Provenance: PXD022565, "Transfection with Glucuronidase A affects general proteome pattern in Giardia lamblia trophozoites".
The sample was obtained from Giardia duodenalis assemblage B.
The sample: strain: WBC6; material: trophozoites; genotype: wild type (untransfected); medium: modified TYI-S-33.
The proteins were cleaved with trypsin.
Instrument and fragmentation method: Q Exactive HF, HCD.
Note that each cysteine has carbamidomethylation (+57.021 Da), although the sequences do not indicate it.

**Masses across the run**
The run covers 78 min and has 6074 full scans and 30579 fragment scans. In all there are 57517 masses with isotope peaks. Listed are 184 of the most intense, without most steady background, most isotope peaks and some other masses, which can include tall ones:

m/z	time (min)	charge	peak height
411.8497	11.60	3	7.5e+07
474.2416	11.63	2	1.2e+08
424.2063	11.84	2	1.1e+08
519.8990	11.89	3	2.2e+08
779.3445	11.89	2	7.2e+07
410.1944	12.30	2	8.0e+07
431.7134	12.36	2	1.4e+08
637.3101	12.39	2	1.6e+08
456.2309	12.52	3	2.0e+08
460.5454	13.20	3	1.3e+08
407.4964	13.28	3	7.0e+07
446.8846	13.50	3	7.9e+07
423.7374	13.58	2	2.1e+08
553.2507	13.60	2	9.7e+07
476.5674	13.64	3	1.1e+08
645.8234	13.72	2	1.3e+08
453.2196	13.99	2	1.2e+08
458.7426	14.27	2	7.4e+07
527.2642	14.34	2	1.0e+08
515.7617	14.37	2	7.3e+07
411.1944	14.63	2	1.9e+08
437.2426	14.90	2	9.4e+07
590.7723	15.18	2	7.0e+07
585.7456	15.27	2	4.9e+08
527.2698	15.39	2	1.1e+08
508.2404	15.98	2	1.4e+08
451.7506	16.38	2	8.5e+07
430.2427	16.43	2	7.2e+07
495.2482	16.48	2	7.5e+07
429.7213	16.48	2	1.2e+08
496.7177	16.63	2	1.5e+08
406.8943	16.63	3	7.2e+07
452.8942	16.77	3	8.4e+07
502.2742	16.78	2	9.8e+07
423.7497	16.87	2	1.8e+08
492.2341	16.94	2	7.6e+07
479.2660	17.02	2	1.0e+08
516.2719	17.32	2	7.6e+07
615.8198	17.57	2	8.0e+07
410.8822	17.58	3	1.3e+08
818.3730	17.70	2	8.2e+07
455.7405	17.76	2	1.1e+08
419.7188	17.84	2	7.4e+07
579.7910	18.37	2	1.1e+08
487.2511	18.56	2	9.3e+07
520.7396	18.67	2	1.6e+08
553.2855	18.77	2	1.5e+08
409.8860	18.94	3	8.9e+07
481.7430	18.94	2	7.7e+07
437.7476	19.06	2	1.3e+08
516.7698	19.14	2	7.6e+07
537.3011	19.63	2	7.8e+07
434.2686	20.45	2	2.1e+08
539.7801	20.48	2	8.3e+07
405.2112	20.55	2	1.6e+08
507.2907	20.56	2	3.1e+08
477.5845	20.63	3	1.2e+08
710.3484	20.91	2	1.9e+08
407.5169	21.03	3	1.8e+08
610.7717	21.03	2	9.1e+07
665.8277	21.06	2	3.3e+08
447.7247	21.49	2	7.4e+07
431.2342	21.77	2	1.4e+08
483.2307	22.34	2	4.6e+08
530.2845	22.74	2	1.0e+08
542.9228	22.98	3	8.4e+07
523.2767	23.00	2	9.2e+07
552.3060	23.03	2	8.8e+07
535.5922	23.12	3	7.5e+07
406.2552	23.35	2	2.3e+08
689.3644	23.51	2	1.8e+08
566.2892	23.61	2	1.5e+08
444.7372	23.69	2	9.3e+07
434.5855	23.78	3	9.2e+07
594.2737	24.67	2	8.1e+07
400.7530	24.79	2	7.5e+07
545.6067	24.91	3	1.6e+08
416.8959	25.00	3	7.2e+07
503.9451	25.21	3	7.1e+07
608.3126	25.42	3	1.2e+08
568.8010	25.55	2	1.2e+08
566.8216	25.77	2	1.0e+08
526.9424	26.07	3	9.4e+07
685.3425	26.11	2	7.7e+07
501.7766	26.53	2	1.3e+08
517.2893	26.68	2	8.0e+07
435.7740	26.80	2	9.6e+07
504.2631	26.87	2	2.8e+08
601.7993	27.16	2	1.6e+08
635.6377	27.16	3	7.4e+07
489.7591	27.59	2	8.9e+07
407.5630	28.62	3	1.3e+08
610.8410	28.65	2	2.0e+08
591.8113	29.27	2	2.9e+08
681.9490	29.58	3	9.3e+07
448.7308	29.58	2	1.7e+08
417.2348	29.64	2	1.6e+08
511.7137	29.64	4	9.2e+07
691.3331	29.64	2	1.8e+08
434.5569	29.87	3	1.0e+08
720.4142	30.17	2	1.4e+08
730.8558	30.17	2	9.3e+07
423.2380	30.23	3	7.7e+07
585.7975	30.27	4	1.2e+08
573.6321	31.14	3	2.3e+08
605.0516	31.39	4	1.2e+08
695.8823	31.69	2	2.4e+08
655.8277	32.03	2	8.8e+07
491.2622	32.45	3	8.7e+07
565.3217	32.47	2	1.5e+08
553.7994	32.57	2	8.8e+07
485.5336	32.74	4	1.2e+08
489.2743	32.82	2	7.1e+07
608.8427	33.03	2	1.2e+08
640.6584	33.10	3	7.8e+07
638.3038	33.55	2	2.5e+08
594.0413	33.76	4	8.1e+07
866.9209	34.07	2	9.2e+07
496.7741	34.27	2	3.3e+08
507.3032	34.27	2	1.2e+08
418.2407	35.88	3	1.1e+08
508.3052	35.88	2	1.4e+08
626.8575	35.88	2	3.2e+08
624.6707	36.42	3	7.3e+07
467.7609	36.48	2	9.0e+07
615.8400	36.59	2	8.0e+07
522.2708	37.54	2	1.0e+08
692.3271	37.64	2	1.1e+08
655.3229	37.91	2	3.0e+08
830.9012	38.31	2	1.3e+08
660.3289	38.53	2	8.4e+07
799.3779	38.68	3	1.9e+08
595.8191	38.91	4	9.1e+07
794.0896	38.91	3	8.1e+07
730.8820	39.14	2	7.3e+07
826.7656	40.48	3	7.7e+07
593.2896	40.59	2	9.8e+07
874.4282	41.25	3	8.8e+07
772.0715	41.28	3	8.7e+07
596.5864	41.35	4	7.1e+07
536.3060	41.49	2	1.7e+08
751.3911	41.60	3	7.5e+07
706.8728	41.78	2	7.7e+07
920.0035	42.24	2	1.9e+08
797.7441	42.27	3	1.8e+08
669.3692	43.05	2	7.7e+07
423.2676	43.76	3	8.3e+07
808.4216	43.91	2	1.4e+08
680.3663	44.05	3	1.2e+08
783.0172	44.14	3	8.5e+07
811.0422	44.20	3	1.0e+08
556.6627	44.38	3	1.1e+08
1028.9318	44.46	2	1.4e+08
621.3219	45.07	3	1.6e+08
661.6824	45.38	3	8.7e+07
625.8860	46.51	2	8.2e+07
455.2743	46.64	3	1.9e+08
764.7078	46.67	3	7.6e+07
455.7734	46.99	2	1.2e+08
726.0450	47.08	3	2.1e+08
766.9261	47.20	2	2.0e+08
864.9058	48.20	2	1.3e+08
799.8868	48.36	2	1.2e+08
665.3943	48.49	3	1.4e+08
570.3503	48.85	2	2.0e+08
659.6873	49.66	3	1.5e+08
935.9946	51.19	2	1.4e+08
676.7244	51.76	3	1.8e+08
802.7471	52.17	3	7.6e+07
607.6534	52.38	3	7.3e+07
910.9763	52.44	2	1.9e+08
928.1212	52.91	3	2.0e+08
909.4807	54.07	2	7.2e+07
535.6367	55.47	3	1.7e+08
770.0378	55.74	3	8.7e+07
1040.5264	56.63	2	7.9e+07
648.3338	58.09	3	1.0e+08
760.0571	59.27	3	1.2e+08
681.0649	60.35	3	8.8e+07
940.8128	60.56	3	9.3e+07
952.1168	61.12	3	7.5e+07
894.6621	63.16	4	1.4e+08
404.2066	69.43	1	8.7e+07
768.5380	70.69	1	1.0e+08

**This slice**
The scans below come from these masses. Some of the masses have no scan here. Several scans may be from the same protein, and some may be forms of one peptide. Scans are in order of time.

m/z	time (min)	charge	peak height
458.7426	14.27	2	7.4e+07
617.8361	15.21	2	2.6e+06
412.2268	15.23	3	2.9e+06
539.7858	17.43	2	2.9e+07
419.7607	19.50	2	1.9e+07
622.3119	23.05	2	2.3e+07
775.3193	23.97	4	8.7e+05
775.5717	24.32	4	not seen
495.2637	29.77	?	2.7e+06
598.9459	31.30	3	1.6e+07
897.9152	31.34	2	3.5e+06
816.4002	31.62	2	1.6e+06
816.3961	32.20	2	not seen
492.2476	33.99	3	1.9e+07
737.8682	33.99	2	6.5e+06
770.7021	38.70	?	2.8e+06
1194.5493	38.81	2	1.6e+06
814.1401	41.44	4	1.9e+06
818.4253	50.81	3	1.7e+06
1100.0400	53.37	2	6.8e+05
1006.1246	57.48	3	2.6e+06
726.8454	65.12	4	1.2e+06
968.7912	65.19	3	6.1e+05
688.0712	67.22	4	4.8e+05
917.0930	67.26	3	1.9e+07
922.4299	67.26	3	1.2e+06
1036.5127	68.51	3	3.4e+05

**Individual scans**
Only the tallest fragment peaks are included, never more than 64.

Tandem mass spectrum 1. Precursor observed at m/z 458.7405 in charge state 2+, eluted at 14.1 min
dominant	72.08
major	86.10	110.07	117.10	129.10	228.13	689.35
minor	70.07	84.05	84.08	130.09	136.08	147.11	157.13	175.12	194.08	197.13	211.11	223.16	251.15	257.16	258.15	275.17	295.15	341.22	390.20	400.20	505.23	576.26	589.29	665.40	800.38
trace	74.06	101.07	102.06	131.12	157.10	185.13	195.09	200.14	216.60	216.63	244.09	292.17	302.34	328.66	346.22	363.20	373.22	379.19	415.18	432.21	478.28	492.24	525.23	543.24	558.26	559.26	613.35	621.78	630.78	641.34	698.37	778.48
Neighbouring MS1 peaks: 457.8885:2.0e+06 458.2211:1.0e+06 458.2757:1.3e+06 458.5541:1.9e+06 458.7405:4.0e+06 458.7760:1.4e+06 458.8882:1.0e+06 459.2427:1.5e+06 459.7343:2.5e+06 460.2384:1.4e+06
Annotated peaks: 147.11 y1; 275.17 y2; 390.20 y3; 505.23 y4; 576.26 y5; 689.35 y6; 228.13 b2; 341.22 b3; 129.10 y1-18; 130.09 y1-17; 257.16 y2-18; 258.15 y2-17; 800.38 y7-17; 400.20 y7-18(2+); 211.11 b2-17; 200.14 a2; 157.13 int. LA-28; 185.13 int. LA; 244.09 int. DQ; 415.18 int. LADD; 72.08 immonium V; 84.05 immonium Q-17; 84.08 immonium K-17; 86.10 immonium L/I; 101.07 immonium Q
Interpretation: VQLADDQK
Conf.: 99%
Another precursor seems to contribute: HLLNYKK (2+, m/z 458.27): 251.15 b2; 478.28 b4; 641.34 b5; 665.40 y5; 778.48 y6

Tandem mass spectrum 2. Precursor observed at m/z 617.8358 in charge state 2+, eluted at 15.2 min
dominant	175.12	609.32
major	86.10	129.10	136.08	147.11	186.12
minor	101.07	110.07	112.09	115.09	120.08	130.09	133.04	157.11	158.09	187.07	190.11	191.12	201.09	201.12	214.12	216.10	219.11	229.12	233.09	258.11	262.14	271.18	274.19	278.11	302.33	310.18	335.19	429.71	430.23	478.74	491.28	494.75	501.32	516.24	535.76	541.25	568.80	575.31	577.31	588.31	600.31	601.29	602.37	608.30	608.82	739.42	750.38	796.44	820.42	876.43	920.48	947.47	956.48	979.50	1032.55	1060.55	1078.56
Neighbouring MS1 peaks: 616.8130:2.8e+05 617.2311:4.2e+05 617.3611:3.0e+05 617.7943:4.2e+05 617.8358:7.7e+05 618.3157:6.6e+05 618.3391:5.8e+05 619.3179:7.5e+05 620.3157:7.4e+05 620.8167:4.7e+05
Annotated peaks: 175.12 y1; 979.50 y10; 1078.56 y11; 876.43 b9; 947.47 b10; 1060.55 b11; 157.11 y1-18; 158.09 y1-17; 271.18 y2-17; 429.71 b9-18(2+); 1032.55 a11; 608.82 precursor-18(2+); 609.32 precursor-17(2+); 216.10 int. GSA; 86.10 immonium L/I; 101.07 immonium Q; 112.09 immonium R-17; 136.08 immonium Y
Interpretation: RVYGQGGSAAIR
Conf.: 90%
Protein: SSU ribosomal protein S11P/S14 (QR46_3214, A0A132NRQ9)
Another precursor seems to contribute: YNCGHTNIVR (2+, m/z 617.29): 274.19 y2; 278.11 b2; 501.32 y4; 739.42 y6; 796.44 y7; 956.48 y8

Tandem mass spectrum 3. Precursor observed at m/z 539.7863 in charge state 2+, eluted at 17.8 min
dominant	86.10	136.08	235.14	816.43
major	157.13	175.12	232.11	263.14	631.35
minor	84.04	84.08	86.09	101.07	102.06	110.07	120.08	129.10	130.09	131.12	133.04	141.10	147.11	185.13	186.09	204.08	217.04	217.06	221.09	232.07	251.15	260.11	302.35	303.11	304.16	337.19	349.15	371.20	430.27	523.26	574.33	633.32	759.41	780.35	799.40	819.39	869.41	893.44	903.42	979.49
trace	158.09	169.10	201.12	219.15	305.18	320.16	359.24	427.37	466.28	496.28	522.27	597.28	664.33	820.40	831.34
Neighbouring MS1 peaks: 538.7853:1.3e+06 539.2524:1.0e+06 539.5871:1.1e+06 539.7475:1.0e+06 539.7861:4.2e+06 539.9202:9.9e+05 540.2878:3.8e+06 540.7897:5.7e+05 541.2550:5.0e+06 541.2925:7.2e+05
Annotated peaks: 175.12 y1; 359.24 y3; 430.27 y4; 574.33 y6; 631.35 y7; 759.41 y8; 816.43 y9; 979.49 y10; 263.14 b2; 320.16 b3; 158.09 y1-17; 371.20 y8-18(2+); 799.40 y9-17; 235.14 a2; 157.13 int. AI-28; 185.13 int. AI; 186.09 int. GQ; 221.09 int. YG; 349.15 int. YGQ; 84.04 immonium Q-17; 86.10 immonium L/I; 101.07 immonium Q; 136.08 immonium Y
Interpretation: VYGQGGSAAIR
Conf.: 99%
Protein: SSU ribosomal protein S11P/S14 (QR46_3214, A0A132NRQ9)

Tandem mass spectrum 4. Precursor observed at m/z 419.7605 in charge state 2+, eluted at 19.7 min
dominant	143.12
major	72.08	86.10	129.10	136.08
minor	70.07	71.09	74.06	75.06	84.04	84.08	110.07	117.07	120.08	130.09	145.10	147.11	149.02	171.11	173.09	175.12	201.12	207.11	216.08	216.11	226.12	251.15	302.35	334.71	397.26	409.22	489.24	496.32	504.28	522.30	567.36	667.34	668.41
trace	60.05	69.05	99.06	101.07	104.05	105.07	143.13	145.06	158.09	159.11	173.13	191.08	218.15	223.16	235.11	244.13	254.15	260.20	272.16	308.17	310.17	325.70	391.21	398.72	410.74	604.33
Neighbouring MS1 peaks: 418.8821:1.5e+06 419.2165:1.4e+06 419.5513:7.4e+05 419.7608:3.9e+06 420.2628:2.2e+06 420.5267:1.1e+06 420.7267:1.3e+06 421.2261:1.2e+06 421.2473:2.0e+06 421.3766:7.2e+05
Annotated peaks: 147.11 y1; 260.20 y2; 397.26 y3; 496.32 y4; 567.36 y5; 668.41 y6; 334.71 y6(2+); 171.11 b2; 272.16 b3; 129.10 y1-18; 130.09 y1-17; 325.70 y6-18(2+); 254.15 b3-18; 143.12 a2; 145.10 int. TA-28; 173.09 int. TA; 223.16 int. HI-28; 251.15 int. HI; 308.17 int. AVH; 409.22 int. TAVH; 72.08 immonium V; 74.06 immonium T; 84.08 immonium K-17; 86.10 immonium L/I; 110.07 immonium H
Interpretation: GITAVHIK
Conf.: 99%
Protein: SSU ribosomal protein S11P/S14 (QR46_3214, A0A132NRQ9)

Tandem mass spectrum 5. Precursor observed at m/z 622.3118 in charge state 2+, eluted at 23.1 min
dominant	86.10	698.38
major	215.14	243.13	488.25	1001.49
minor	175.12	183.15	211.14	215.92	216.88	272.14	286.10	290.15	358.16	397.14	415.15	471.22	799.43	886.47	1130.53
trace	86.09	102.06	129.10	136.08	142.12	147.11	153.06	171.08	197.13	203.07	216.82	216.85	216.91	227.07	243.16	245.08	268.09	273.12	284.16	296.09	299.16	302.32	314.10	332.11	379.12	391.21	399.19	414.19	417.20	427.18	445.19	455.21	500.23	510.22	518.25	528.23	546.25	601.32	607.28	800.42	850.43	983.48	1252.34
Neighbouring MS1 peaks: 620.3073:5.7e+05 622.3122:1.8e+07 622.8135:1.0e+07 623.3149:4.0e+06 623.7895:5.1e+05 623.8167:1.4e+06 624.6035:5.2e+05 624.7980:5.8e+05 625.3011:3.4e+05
Annotated peaks: 175.12 y1; 290.15 y2; 488.25 y4; 601.32 y5; 698.38 y6; 799.43 y7; 886.47 y8; 1001.49 y9; 1130.53 y10; 243.13 b2; 358.16 b3; 445.19 b4; 546.25 b5; 272.14 y2-18; 273.12 y2-17; 471.22 y4-17; 983.48 y9-18; 427.18 b4-18; 528.23 b5-18; 215.14 a2; 417.20 a4; 518.25 a5; 183.15 int. PI-28; 203.07 int. DS; 211.14 int. PI; 227.07 int. ED-18; 245.08 int. ED; 314.10 int. EDS-18; 332.11 int. EDS; 86.10 immonium L/I; 102.06 immonium E
Interpretation: IEDSTPIPTDR
Conf.: 99%
Protein: SSU ribosomal protein S11P/S14 (QR46_3214, A0A132NRQ9)

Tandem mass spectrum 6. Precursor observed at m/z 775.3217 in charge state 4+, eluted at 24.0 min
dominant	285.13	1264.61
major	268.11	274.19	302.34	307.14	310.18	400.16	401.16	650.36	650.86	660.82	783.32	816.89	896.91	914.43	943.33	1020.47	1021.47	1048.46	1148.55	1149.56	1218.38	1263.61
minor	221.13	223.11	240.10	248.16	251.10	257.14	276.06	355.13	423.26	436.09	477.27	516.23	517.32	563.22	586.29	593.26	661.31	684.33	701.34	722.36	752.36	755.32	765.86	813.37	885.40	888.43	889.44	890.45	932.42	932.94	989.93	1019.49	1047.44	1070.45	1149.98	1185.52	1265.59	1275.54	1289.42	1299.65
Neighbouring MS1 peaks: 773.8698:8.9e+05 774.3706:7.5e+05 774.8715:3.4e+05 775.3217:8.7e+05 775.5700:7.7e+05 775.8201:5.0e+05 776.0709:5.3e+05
Annotated peaks: 310.18 y2; 423.26 y3; 684.33 y5; 813.37 y6; 914.43 y7; 1148.55 y9; 816.89 y14(2+); 896.91 y15(2+); 932.42 y16(2+); 989.93 y17(2+); 1149.98 y19(2+); 240.10 b2-17; 355.13 b3-17; 563.22 b5-17; 783.32 b7-17; 943.33 b8-17; 1218.38 b10-17; 1289.42 b11-17; 436.09 int. CCD; 1149.56 y9 isotope
Interpretation: QQDAHGYCCDACGGDRVPHTECTLYK
Conf.: 90%

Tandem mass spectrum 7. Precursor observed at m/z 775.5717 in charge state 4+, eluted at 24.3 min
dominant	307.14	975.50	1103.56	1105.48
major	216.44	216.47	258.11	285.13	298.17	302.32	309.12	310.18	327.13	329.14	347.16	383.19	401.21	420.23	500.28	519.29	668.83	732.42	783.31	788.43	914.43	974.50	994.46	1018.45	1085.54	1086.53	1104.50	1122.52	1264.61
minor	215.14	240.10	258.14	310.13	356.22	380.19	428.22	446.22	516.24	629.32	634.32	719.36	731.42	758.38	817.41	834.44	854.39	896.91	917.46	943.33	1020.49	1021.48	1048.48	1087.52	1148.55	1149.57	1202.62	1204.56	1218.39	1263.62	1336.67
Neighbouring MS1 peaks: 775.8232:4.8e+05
Annotated peaks: 310.18 y2; 914.43 y7; 1148.55 y9; 896.91 y15(2+); 240.10 b2-17; 310.13 b6-18(2+); 783.31 b7-17; 943.33 b8-17; 1218.39 b10-17
Interpretation: QQDAHGYCCDACGGDRVPHTECTLYK isolated at M+1
Conf.: 55%

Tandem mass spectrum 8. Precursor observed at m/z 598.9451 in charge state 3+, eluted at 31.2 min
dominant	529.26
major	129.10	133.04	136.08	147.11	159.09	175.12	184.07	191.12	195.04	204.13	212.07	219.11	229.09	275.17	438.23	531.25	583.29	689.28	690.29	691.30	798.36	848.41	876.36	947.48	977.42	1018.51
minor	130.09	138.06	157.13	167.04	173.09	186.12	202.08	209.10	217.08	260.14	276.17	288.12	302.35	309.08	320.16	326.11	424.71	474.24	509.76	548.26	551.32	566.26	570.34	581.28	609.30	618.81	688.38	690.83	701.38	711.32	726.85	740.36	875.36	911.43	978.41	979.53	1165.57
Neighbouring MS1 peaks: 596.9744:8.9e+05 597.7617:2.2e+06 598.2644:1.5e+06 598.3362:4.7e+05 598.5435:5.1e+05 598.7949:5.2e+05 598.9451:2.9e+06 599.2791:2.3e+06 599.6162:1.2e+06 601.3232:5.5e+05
Annotated peaks: 147.11 y1; 204.13 y2; 275.17 y3; 438.23 y4; 551.32 y5; 688.38 y6; 848.41 y7; 424.71 y7(2+); 947.48 y8; 474.24 y8(2+); 1018.51 y9; 509.76 y9(2+); 1165.57 y10; 583.29 y10(2+); 618.81 y11(2+); 726.85 y13(2+); 229.09 b2; 129.10 y1-18; 130.09 y1-17; 186.12 y2-18; 212.07 b2-17; 326.11 b3-17; 133.04 immonium C(cam); 136.08 immonium Y
Interpretation: NNNSEAFAVCHIYAGK
Conf.: 99%
Protein: SSU ribosomal protein S11P/S14 (QR46_3214, A0A132NRQ9)

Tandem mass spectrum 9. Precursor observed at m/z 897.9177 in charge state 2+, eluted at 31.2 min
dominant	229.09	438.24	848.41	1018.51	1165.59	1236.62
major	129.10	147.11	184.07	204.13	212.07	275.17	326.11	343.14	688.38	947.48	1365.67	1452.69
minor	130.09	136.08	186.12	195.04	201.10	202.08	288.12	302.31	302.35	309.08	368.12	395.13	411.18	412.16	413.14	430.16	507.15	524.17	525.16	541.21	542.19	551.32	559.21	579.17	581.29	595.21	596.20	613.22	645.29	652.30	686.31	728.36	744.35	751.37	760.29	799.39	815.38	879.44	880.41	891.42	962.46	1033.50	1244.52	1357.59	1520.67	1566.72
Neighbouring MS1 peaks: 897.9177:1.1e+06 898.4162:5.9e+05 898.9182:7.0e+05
Same neutral mass as scan 8, at another charge and at about the same time. Recurring here: that scan's y3, y4, y5, y6, y7, y8, y9 and y10.
Annotated peaks: 147.11 y1; 204.13 y2; 275.17 y3; 438.24 y4; 551.32 y5; 688.38 y6; 848.41 y7; 947.48 y8; 1018.51 y9; 1165.59 y10; 1236.62 y11; 1365.67 y12; 1452.69 y13; 1566.72 y14; 229.09 b2; 343.14 b3; 430.16 b4; 559.21 b5; 1244.52 b11; 1357.59 b12; 1520.67 b13; 129.10 y1-18; 130.09 y1-17; 186.12 y2-18; 212.07 b2-17; 326.11 b3-17; 412.16 b4-18; 413.14 b4-17; 541.21 b5-18; 542.19 b5-17; 613.22 b6-17; 760.29 b7-17; 201.10 a2; 184.07 int. NS-18; 202.08 int. NS; 288.12 int. SEA; 411.18 int. CHI; 136.08 immonium Y
Interpretation: NNNSEAFAVCHIYAGK
Conf.: 99%
Protein: SSU ribosomal protein S11P/S14 (QR46_3214, A0A132NRQ9)

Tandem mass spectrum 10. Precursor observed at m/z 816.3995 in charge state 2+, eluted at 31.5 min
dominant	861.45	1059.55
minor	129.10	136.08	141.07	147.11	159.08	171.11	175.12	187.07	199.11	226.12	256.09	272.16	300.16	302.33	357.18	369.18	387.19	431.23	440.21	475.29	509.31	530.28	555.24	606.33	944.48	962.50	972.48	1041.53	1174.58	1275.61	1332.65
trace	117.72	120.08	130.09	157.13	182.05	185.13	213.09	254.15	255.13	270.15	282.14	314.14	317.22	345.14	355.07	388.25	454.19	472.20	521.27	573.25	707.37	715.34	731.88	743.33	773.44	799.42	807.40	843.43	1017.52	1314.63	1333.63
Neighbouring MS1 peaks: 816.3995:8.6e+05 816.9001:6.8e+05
Annotated peaks: 147.11 y1; 317.22 y3; 388.25 y4; 475.29 y5; 606.33 y6; 707.37 y7; 861.45 y9; 431.23 y9(2+); 962.50 y10; 1059.55 y11; 530.28 y11(2+); 1174.58 y12; 1275.61 y13; 1332.65 y14; 187.07 b2; 300.16 b3; 357.18 b4; 573.25 b6; 129.10 y1-18; 130.09 y1-17; 944.48 y10-18; 521.27 y11-18(2+); 1314.63 y14-18; 282.14 b3-18; 440.21 b5-18; 555.24 b6-18; 159.08 a2; 272.16 a3; 807.40 precursor-18(2+); 157.13 int. AI-28; 171.11 int. IG; 185.13 int. AI; 199.11 int. PT; 213.09 int. DP; 314.14 int. TDP; 387.19 int. IGTD
Interpretation: DAIGTDPTPGTMSAGLK
Conf.: 99%

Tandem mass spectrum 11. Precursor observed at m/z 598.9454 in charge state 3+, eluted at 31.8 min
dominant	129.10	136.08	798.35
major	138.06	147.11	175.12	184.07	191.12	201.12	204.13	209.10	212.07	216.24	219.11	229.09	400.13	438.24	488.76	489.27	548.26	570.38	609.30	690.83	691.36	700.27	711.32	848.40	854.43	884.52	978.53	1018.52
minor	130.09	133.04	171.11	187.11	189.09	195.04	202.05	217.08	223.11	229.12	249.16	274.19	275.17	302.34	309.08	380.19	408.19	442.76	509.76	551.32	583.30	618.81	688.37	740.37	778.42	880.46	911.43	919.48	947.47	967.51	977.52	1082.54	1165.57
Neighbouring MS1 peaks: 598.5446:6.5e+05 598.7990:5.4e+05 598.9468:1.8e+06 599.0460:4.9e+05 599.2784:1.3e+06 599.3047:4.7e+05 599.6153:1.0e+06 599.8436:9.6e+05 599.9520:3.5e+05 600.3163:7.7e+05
Same precursor as scan 8. Shared peaks include that scan's y6, y7, y8, y9, y9(2+), y10, y10(2+) and y11(2+).
Annotated peaks: 147.11 y1; 204.13 y2; 275.17 y3; 438.24 y4; 551.32 y5; 688.37 y6; 848.40 y7; 947.47 y8; 1018.52 y9; 509.76 y9(2+); 1165.57 y10; 583.30 y10(2+); 618.81 y11(2+); 229.09 b2; 129.10 y1-18; 130.09 y1-17; 187.11 y2-17; 212.07 b2-17; 133.04 immonium C(cam); 136.08 immonium Y
Interpretation: NNNSEAFAVCHIYAGK
Conf.: 99%
Protein: SSU ribosomal protein S11P/S14 (QR46_3214, A0A132NRQ9)

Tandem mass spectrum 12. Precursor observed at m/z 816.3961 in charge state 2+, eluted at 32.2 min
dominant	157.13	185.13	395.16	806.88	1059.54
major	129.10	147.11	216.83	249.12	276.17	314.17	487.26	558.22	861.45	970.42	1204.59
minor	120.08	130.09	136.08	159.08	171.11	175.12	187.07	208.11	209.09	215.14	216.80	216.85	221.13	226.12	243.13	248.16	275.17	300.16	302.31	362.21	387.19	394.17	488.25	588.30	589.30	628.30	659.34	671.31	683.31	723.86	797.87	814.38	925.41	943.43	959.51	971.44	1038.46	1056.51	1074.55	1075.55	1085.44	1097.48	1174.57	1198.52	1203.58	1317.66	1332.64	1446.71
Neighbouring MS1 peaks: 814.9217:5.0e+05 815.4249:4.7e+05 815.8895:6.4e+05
The same precursor as scan 10. Recurring here: that scan's b2, b3, y1, y9, y11, y12 and y14.
Annotated peaks: 147.11 y1; 861.45 y9; 1059.54 y11; 1174.57 y12; 1332.64 y14; 187.07 b2; 300.16 b3; 925.41 b10; 129.10 y1-18; 130.09 y1-17; 589.30 y6-17; 159.08 a2
Interpretation: DAIGTDPTPGTMSAGLK
Conf.: 90%

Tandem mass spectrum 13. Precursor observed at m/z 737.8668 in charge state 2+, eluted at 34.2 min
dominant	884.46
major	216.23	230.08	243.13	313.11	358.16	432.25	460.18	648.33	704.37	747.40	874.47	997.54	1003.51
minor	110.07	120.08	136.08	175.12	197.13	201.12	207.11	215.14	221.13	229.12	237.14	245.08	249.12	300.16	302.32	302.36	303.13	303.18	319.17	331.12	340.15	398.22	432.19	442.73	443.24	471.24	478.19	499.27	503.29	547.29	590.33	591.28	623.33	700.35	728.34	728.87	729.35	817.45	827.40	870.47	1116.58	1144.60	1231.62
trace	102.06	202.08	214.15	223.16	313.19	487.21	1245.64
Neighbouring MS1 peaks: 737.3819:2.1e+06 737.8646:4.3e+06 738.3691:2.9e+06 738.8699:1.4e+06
Annotated peaks: 175.12 y1; 319.17 y3; 432.25 y4; 547.29 y5; 648.33 y6; 747.40 y7; 884.46 y8; 442.73 y8(2+); 997.54 y9; 499.27 y9(2+); 1144.60 y10; 1245.64 y11; 623.33 y11(2+); 230.08 b2; 331.12 b3; 478.19 b4; 591.28 b5; 728.34 b6; 827.40 b7; 313.11 b3-18; 460.18 b4-18; 202.08 a2; 303.13 a3; 728.87 precursor-18(2+); 729.35 precursor-17(2+); 201.12 int. VT; 221.13 int. TF-28; 229.12 int. DL; 237.14 int. HV; 249.12 int. TF; 398.22 int. FIH; 110.07 immonium H; 120.08 immonium F
Interpretation: NDTFIHVTDLSGR
Conf.: 99%
Protein: SSU ribosomal protein S11P/S14 (QR46_3214, A0A132NRQ9)
Another precursor seems to contribute: IEDLEGINSSLQR (2+, m/z 737.38): 243.13 b2; 303.18 y2; 358.16 b3; 471.24 b4; 503.29 y4; 590.33 y5; 704.37 y6; 817.45 y7; 874.47 y8; 1003.51 y9; 1231.62 y11

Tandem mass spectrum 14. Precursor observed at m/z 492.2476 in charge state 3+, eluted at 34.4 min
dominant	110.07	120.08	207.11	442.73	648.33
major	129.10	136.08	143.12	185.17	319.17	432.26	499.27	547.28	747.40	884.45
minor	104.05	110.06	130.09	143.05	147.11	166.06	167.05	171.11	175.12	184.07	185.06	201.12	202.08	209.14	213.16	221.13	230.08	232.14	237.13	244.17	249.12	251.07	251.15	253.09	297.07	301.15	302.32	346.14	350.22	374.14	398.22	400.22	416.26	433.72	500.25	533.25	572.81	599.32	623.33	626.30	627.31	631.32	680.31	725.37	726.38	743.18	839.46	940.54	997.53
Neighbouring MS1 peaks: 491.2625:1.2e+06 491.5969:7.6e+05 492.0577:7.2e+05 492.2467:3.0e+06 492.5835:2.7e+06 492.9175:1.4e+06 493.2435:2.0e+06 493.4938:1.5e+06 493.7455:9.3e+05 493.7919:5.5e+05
Same neutral mass as scan 13, in a different charge state and at about the same time. Recurring here: that scan's y4, y5, y6, y7, y8, y8(2+), y9(2+) and y11(2+).
Annotated peaks: 175.12 y1; 232.14 y2; 319.17 y3; 432.26 y4; 547.28 y5; 648.33 y6; 747.40 y7; 884.45 y8; 442.73 y8(2+); 499.27 y9(2+); 572.81 y10(2+); 623.33 y11(2+); 230.08 b2; 433.72 y8-18(2+); 202.08 a2; 201.12 int. VT; 209.14 int. HV-28; 221.13 int. TF-28; 237.13 int. HV; 249.12 int. TF; 251.15 int. IH; 350.22 int. IHV; 110.07 immonium H; 120.08 immonium F
Interpretation: NDTFIHVTDLSGR
Conf.: 99%
Protein: SSU ribosomal protein S11P/S14 (QR46_3214, A0A132NRQ9)

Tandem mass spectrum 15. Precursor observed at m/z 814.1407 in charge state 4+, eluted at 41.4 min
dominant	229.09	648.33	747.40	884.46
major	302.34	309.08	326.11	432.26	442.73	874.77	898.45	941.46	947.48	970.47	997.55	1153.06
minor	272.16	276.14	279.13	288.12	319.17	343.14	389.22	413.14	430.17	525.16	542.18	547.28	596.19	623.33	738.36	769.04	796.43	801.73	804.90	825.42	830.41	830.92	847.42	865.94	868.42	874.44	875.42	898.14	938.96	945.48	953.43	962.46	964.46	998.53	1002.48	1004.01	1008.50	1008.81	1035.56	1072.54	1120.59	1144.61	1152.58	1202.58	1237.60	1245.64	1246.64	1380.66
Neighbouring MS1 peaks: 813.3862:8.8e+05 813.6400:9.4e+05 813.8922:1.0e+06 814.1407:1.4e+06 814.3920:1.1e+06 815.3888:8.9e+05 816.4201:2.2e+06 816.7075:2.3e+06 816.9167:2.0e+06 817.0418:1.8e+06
Annotated peaks: 319.17 y3; 432.26 y4; 547.28 y5; 648.33 y6; 747.40 y7; 884.46 y8; 442.73 y8(2+); 997.55 y9; 1144.61 y10; 1245.64 y11; 623.33 y11(2+); 865.94 y16(2+); 947.48 y17(2+); 1004.01 y18(2+); 1072.54 y19(2+); 1152.58 y20(2+); 801.73 y21(3+); 1237.60 y22(2+); 825.42 y22(3+); 874.44 y23(3+); 229.09 b2; 343.14 b3; 430.17 b4; 868.42 b23(3+); 938.96 y17-17(2+); 326.11 b3-17; 413.14 b4-17; 542.18 b5-17; 288.12 int. SEA; 389.22 int. AFAV; 874.77 y23(3+) isotope; 1246.64 y11 isotope
Interpretation: NNNSEAFAVCHIYAGKNDTFIHVTDLSGR isolated at M+3
Conf.: 99%
Protein: SSU ribosomal protein S11P/S14 (QR46_3214, A0A132NRQ9)

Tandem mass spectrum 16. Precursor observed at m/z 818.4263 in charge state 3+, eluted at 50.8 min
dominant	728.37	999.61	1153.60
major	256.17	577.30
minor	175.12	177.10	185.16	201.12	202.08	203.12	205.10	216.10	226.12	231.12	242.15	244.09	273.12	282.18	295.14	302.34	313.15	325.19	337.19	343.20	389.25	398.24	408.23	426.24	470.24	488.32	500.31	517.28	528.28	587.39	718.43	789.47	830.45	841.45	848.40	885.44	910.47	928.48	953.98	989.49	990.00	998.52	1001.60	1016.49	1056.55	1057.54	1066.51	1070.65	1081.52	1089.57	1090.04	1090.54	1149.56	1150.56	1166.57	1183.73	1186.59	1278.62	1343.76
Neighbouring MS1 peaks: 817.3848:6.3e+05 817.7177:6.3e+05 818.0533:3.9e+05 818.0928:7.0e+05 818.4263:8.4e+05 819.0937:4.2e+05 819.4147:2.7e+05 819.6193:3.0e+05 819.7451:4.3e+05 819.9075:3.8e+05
Annotated peaks: 175.12 y1; 517.28 y5; 728.37 y7; 841.45 y8; 928.48 y9; 1056.55 y11; 1153.60 y12; 577.30 y12(2+); 231.12 b2; 1016.49 b10; 1186.59 b12; 910.47 y9-18; 203.12 a2; 216.10 int. GAS; 226.12 int. PGA; 242.15 int. ALG; 313.15 int. PGAS; 325.19 int. LPN; 470.24 int. PMLQ
Interpretation: MVAPMLQSSALGIPGASLPNPGSTR isolated at M+1
Conf.: 90%

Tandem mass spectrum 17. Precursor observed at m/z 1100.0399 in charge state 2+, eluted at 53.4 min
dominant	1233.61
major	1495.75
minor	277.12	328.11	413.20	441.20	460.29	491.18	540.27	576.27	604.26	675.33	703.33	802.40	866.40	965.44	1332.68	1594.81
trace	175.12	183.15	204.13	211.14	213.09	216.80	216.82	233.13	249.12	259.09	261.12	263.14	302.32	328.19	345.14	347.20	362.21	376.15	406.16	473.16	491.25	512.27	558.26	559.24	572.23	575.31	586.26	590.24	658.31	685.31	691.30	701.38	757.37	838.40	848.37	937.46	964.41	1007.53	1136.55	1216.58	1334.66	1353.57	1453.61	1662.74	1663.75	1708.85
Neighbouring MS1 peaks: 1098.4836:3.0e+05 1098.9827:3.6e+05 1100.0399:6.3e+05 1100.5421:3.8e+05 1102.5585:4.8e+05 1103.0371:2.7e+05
Annotated peaks: 175.12 y1; 347.20 y3; 460.29 y4; 575.31 y5; 1136.55 y10; 1233.61 y11; 1332.68 y12; 1495.75 y13; 1594.81 y14; 261.12 b2; 376.15 b3; 491.18 b4; 604.26 b5; 703.33 b6; 866.40 b7; 1216.58 y11-17; 473.16 b4-18; 586.26 b5-18; 233.13 a2; 576.27 a5; 675.33 a6; 838.40 a7; 213.09 int. PD; 263.14 int. VY; 328.11 int. PDD; 328.19 int. DIV; 362.21 int. VYV; 441.20 int. PDDI; 491.25 int. DIVY; 540.27 int. PDDIV
Interpretation: YPDDIVYVPETMSIDLATR isolated at M+1
Conf.: 99%

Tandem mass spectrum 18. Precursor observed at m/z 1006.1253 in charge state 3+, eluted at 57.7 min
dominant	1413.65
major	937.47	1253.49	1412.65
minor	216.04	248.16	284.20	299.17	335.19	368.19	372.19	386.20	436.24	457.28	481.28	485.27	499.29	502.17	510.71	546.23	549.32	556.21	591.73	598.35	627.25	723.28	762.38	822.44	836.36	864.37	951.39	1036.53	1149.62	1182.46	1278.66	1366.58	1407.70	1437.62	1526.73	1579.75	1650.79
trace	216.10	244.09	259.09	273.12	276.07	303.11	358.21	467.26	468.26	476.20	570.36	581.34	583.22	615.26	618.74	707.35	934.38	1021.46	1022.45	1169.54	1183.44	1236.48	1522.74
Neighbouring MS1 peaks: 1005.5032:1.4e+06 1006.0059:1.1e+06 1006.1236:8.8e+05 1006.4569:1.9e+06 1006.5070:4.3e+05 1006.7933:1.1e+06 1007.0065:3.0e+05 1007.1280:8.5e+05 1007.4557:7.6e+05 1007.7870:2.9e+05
Annotated peaks: 248.16 y2; 335.19 y3; 436.24 y4; 549.32 y5; 822.44 y7; 937.47 y8; 1036.53 y9; 1149.62 y10; 1278.66 y11; 1407.70 y12; 1579.75 y14; 1650.79 y15; 723.28 b7; 836.36 b8; 951.39 b9; 476.20 b9(2+); 556.21 b10(2+); 1182.46 b11; 591.73 b11(2+); 1253.49 b12; 627.25 b12(2+); 1366.58 b13; 1437.62 b14; 934.38 b18(2+); 583.22 b11-17(2+); 1236.48 b12-17; 618.74 b12-17(2+); 244.09 int. AGD; 259.09 int. EE; 276.07 int. DC; 299.17 int. NAL; 303.11 int. CAA
Interpretation: NGDHNNALDCAAIAGDEELVDCILTSTK
Conf.: 99%

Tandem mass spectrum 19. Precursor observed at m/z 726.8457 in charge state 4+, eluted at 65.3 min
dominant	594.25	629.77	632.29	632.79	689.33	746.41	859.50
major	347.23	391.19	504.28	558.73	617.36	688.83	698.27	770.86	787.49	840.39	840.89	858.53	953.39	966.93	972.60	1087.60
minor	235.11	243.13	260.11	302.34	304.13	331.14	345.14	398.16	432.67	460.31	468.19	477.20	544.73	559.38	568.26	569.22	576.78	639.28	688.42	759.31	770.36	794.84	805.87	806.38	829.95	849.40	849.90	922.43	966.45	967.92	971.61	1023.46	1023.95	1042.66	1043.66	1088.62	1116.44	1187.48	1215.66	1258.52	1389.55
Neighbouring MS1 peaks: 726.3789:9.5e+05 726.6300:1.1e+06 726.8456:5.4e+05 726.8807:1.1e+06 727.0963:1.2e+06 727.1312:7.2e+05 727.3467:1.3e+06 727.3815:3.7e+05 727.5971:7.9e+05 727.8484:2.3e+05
Annotated peaks: 391.19 y3; 504.28 y4; 617.36 y5; 746.41 y6; 1087.60 y9; 1215.66 y10; 569.22 b4; 698.27 b5; 398.16 b6(2+); 953.39 b8; 477.20 b8(2+); 1116.44 b9; 558.73 b9(2+); 1187.48 b10; 594.25 b10(2+); 1258.52 b11; 629.77 b11(2+); 1389.55 b12; 759.31 b13(2+); 794.84 b14(2+); 432.67 b7-18(2+); 468.19 b8-18(2+); 235.11 int. AY; 243.13 int. IE; 260.11 int. MQ; 331.14 int. AMQ; 345.14 int. TQD
Interpretation: RHCDEPSAYAAMQATQDLIEIITDR
Conf.: 99%
Protein: SSU ribosomal protein S11P/S14 (QR46_3214, A0A132NRQ9)
Another precursor seems to contribute: TREDHPDVANQLYASYAIAVEVLSLK (4+, m/z 726.38): 347.23 y3; 460.31 y4; 559.38 y5; 639.28 b5; 688.42 y6; 787.49 y7; 858.53 y8; 971.61 y9

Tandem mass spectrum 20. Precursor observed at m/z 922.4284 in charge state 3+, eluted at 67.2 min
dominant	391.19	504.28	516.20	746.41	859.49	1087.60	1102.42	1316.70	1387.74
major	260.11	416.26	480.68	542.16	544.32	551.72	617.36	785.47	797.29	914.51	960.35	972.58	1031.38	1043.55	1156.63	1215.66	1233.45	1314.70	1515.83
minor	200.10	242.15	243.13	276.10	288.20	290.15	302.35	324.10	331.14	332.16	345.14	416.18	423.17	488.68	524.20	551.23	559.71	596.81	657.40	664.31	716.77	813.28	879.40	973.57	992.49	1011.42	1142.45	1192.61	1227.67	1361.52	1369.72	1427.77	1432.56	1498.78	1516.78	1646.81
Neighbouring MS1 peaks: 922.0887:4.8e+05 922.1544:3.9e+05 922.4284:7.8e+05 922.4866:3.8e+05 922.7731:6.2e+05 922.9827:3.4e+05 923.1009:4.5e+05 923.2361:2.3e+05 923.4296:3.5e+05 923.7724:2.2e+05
Annotated peaks: 290.15 y2; 391.19 y3; 504.28 y4; 617.36 y5; 746.41 y6; 859.49 y7; 972.58 y8; 1087.60 y9; 1215.66 y10; 1316.70 y11; 1387.74 y12; 542.16 b4; 797.29 b7; 960.35 b8; 480.68 b8(2+); 1031.38 b9; 516.20 b9(2+); 1102.42 b10; 551.72 b10(2+); 1369.72 y12-18; 1498.78 y13-17; 200.10 int. QA; 243.13 int. IE; 276.10 int. M[Oxidation]Q; 345.14 int. TQD; 416.18 int. ATQD
Interpretation: HCDEPSAYAAM[Oxidation]QATQDLIEIITDR isolated at M+1
Conf.: 98%
Protein: SSU ribosomal protein S11P/S14 (QR46_3214, A0A132NRQ9)

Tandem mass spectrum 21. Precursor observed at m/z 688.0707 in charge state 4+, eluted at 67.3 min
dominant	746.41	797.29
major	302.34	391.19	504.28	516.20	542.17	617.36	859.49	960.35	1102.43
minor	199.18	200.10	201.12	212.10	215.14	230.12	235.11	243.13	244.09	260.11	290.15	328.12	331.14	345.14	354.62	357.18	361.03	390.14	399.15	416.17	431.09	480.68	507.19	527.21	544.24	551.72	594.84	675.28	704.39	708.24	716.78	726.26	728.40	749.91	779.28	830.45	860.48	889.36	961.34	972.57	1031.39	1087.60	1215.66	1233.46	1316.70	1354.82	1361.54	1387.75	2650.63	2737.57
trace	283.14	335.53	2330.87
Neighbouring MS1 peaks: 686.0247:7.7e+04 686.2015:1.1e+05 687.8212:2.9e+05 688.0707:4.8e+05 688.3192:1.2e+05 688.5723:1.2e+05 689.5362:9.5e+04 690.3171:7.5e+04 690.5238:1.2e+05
Annotated peaks: 290.15 y2; 391.19 y3; 504.28 y4; 617.36 y5; 746.41 y6; 859.49 y7; 972.57 y8; 1087.60 y9; 1215.66 y10; 1316.70 y11; 1387.75 y12; 542.17 b4; 726.26 b6; 797.29 b7; 399.15 b7(2+); 960.35 b8; 480.68 b8(2+); 1031.39 b9; 516.20 b9(2+); 1102.43 b10; 551.72 b10(2+); 1233.46 b11; 1361.54 b12; 716.78 b13(2+); 728.40 y6-18; 708.24 b6-18; 354.62 b6-18(2+); 779.28 b7-18; 390.14 b7-18(2+); 507.19 b9-18(2+); 200.10 int. QA; 212.10 int. TQ-18; 215.14 int. IT; 230.12 int. TQ; 235.11 int. AY; 243.13 int. IE; 244.09 int. QD; 260.11 int. MQ; 331.14 int. AMQ; 345.14 int. TQD; 416.17 int. ATQD
Interpretation: HCDEPSAYAAMQATQDLIEIITDR isolated at M+1
Conf.: 99%
Protein: SSU ribosomal protein S11P/S14 (QR46_3214, A0A132NRQ9)

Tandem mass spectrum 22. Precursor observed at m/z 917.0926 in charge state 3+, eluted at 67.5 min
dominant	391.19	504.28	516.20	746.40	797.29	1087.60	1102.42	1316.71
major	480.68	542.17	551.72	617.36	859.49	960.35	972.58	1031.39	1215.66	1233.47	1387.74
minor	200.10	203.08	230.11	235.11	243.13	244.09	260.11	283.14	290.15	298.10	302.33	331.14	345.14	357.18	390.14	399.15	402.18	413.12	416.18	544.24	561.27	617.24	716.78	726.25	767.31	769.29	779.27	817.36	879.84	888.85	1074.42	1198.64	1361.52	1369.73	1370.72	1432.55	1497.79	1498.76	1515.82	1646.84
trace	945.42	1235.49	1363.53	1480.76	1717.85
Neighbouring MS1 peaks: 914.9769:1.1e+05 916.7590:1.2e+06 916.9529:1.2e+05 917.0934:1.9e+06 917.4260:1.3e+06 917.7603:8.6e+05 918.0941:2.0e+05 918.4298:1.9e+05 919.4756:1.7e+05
Annotated peaks: 290.15 y2; 391.19 y3; 504.28 y4; 617.36 y5; 746.40 y6; 859.49 y7; 972.58 y8; 1087.60 y9; 1215.66 y10; 1316.71 y11; 1387.74 y12; 1646.84 y14; 298.10 b2; 413.12 b3; 542.17 b4; 726.25 b6; 797.29 b7; 399.15 b7(2+); 960.35 b8; 480.68 b8(2+); 1031.39 b9; 516.20 b9(2+); 1102.42 b10; 551.72 b10(2+); 1233.47 b11; 617.24 b11(2+); 1361.52 b12; 1432.55 b13; 716.78 b13(2+); 767.31 b14(2+); 888.85 b16(2+); 1369.73 y12-18; 1370.72 y12-17; 1497.79 y13-18; 1498.76 y13-17; 779.27 b7-18; 390.14 b7-18(2+); 879.84 b16-18(2+); 769.29 a7; 200.10 int. QA; 203.08 int. AM; 230.11 int. TQ; 235.11 int. AY; 243.13 int. IE; 244.09 int. QD; 260.11 int. MQ; 331.14 int. AMQ; 345.14 int. TQD; 357.18 int. QDL; 402.18 int. AAMQ; 416.18 int. ATQD; 561.27 int. PSAYAA
Interpretation: HCDEPSAYAAMQATQDLIEIITDR isolated at M+1
Conf.: 99%
Protein: SSU ribosomal protein S11P/S14 (QR46_3214, A0A132NRQ9)

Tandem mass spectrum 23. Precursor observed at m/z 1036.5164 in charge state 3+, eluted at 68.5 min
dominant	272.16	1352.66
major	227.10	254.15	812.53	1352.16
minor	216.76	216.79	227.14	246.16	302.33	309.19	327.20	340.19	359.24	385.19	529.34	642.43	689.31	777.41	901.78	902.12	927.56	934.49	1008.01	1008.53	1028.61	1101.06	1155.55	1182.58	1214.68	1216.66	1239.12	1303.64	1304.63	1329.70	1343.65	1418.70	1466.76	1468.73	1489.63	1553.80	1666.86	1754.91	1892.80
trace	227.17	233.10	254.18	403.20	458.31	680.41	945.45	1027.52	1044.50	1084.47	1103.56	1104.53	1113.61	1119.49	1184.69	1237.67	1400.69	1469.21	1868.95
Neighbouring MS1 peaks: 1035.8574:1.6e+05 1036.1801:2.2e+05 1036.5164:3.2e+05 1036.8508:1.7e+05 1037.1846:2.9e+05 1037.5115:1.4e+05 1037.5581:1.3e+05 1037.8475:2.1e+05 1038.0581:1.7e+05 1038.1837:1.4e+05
Annotated peaks: 246.16 y2; 359.24 y3; 458.31 y4; 529.34 y5; 642.43 y6; 812.53 y8; 927.56 y9; 1028.61 y10; 1214.68 y11; 1329.70 y12; 1466.76 y13; 1553.80 y14; 777.41 y14(2+); 1666.86 y15; 934.49 y17(2+); 1008.01 y18(2+); 1101.06 y20(2+); 1182.58 y21(2+); 1239.12 y22(2+); 1303.64 y23(2+); 1352.16 y24(2+); 272.16 b3; 403.20 b4; 1343.65 y24-17(2+); 254.15 b3-18; 385.19 b4-18; 227.10 int. PE; 227.17 int. LI; 233.10 int. TM; 340.19 int. PEL; 689.31 int. PELYGE; 1352.66 y24(2+) isotope
Interpretation: AVTMPELYGEFNSISHDWTDGLIAVIAR isolated at M+2
Conf.: 99%

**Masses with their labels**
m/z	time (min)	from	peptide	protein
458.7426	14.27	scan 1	VQLADDQK	-
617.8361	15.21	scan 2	RVYGQGGSAAIR	SSU ribosomal protein S11P/S14 (A0A132NRQ9)
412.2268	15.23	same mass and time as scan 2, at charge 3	RVYGQGGSAAIR	SSU ribosomal protein S11P/S14 (A0A132NRQ9)
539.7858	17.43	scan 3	VYGQGGSAAIR	SSU ribosomal protein S11P/S14 (A0A132NRQ9)
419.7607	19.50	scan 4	GITAVHIK	SSU ribosomal protein S11P/S14 (A0A132NRQ9)
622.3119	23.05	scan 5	IEDSTPIPTDR	SSU ribosomal protein S11P/S14 (A0A132NRQ9)
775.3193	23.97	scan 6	QQDAHGYCCDACGGDRVPHTECTLYK	-
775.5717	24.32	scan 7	QQDAHGYCCDACGGDRVPHTECTLYK isolated at M+1 (uncertain)	-
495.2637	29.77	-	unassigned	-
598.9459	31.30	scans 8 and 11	NNNSEAFAVCHIYAGK	SSU ribosomal protein S11P/S14 (A0A132NRQ9)
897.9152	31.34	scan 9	NNNSEAFAVCHIYAGK	SSU ribosomal protein S11P/S14 (A0A132NRQ9)
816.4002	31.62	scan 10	DAIGTDPTPGTMSAGLK	-
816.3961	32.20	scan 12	DAIGTDPTPGTMSAGLK	-
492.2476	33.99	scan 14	NDTFIHVTDLSGR	SSU ribosomal protein S11P/S14 (A0A132NRQ9)
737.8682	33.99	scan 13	NDTFIHVTDLSGR	SSU ribosomal protein S11P/S14 (A0A132NRQ9)
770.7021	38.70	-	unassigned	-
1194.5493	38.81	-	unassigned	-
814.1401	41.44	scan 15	NNNSEAFAVCHIYAGKNDTFIHVTDLSGR isolated at M+3	SSU ribosomal protein S11P/S14 (A0A132NRQ9)
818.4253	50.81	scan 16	MVAPMLQSSALGIPGASLPNPGSTR isolated at M+1	-
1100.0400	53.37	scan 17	YPDDIVYVPETMSIDLATR isolated at M+1	-
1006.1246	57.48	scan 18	NGDHNNALDCAAIAGDEELVDCILTSTK	-
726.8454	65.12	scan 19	RHCDEPSAYAAMQATQDLIEIITDR	SSU ribosomal protein S11P/S14 (A0A132NRQ9)
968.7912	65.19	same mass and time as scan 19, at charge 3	RHCDEPSAYAAMQATQDLIEIITDR	SSU ribosomal protein S11P/S14 (A0A132NRQ9)
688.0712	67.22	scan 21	HCDEPSAYAAMQATQDLIEIITDR isolated at M+1	SSU ribosomal protein S11P/S14 (A0A132NRQ9)
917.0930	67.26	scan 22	HCDEPSAYAAMQATQDLIEIITDR isolated at M+1	SSU ribosomal protein S11P/S14 (A0A132NRQ9)
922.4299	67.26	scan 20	HCDEPSAYAAM[Oxidation]QATQDLIEIITDR isolated at M+1	SSU ribosomal protein S11P/S14 (A0A132NRQ9)
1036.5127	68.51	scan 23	AVTMPELYGEFNSISHDWTDGLIAVIAR isolated at M+2	-

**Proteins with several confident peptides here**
- Scans 2, 3, 4, 5, 8, 9, 11, 13, 14, 15, 19, 20, 21 and 22: 9 peptides of SSU ribosomal protein S11P/S14 (QR46_3214, A0A132NRQ9). These scans cover residues 16-44, 58-90, 100-111 and 123-133 of its 145 residues.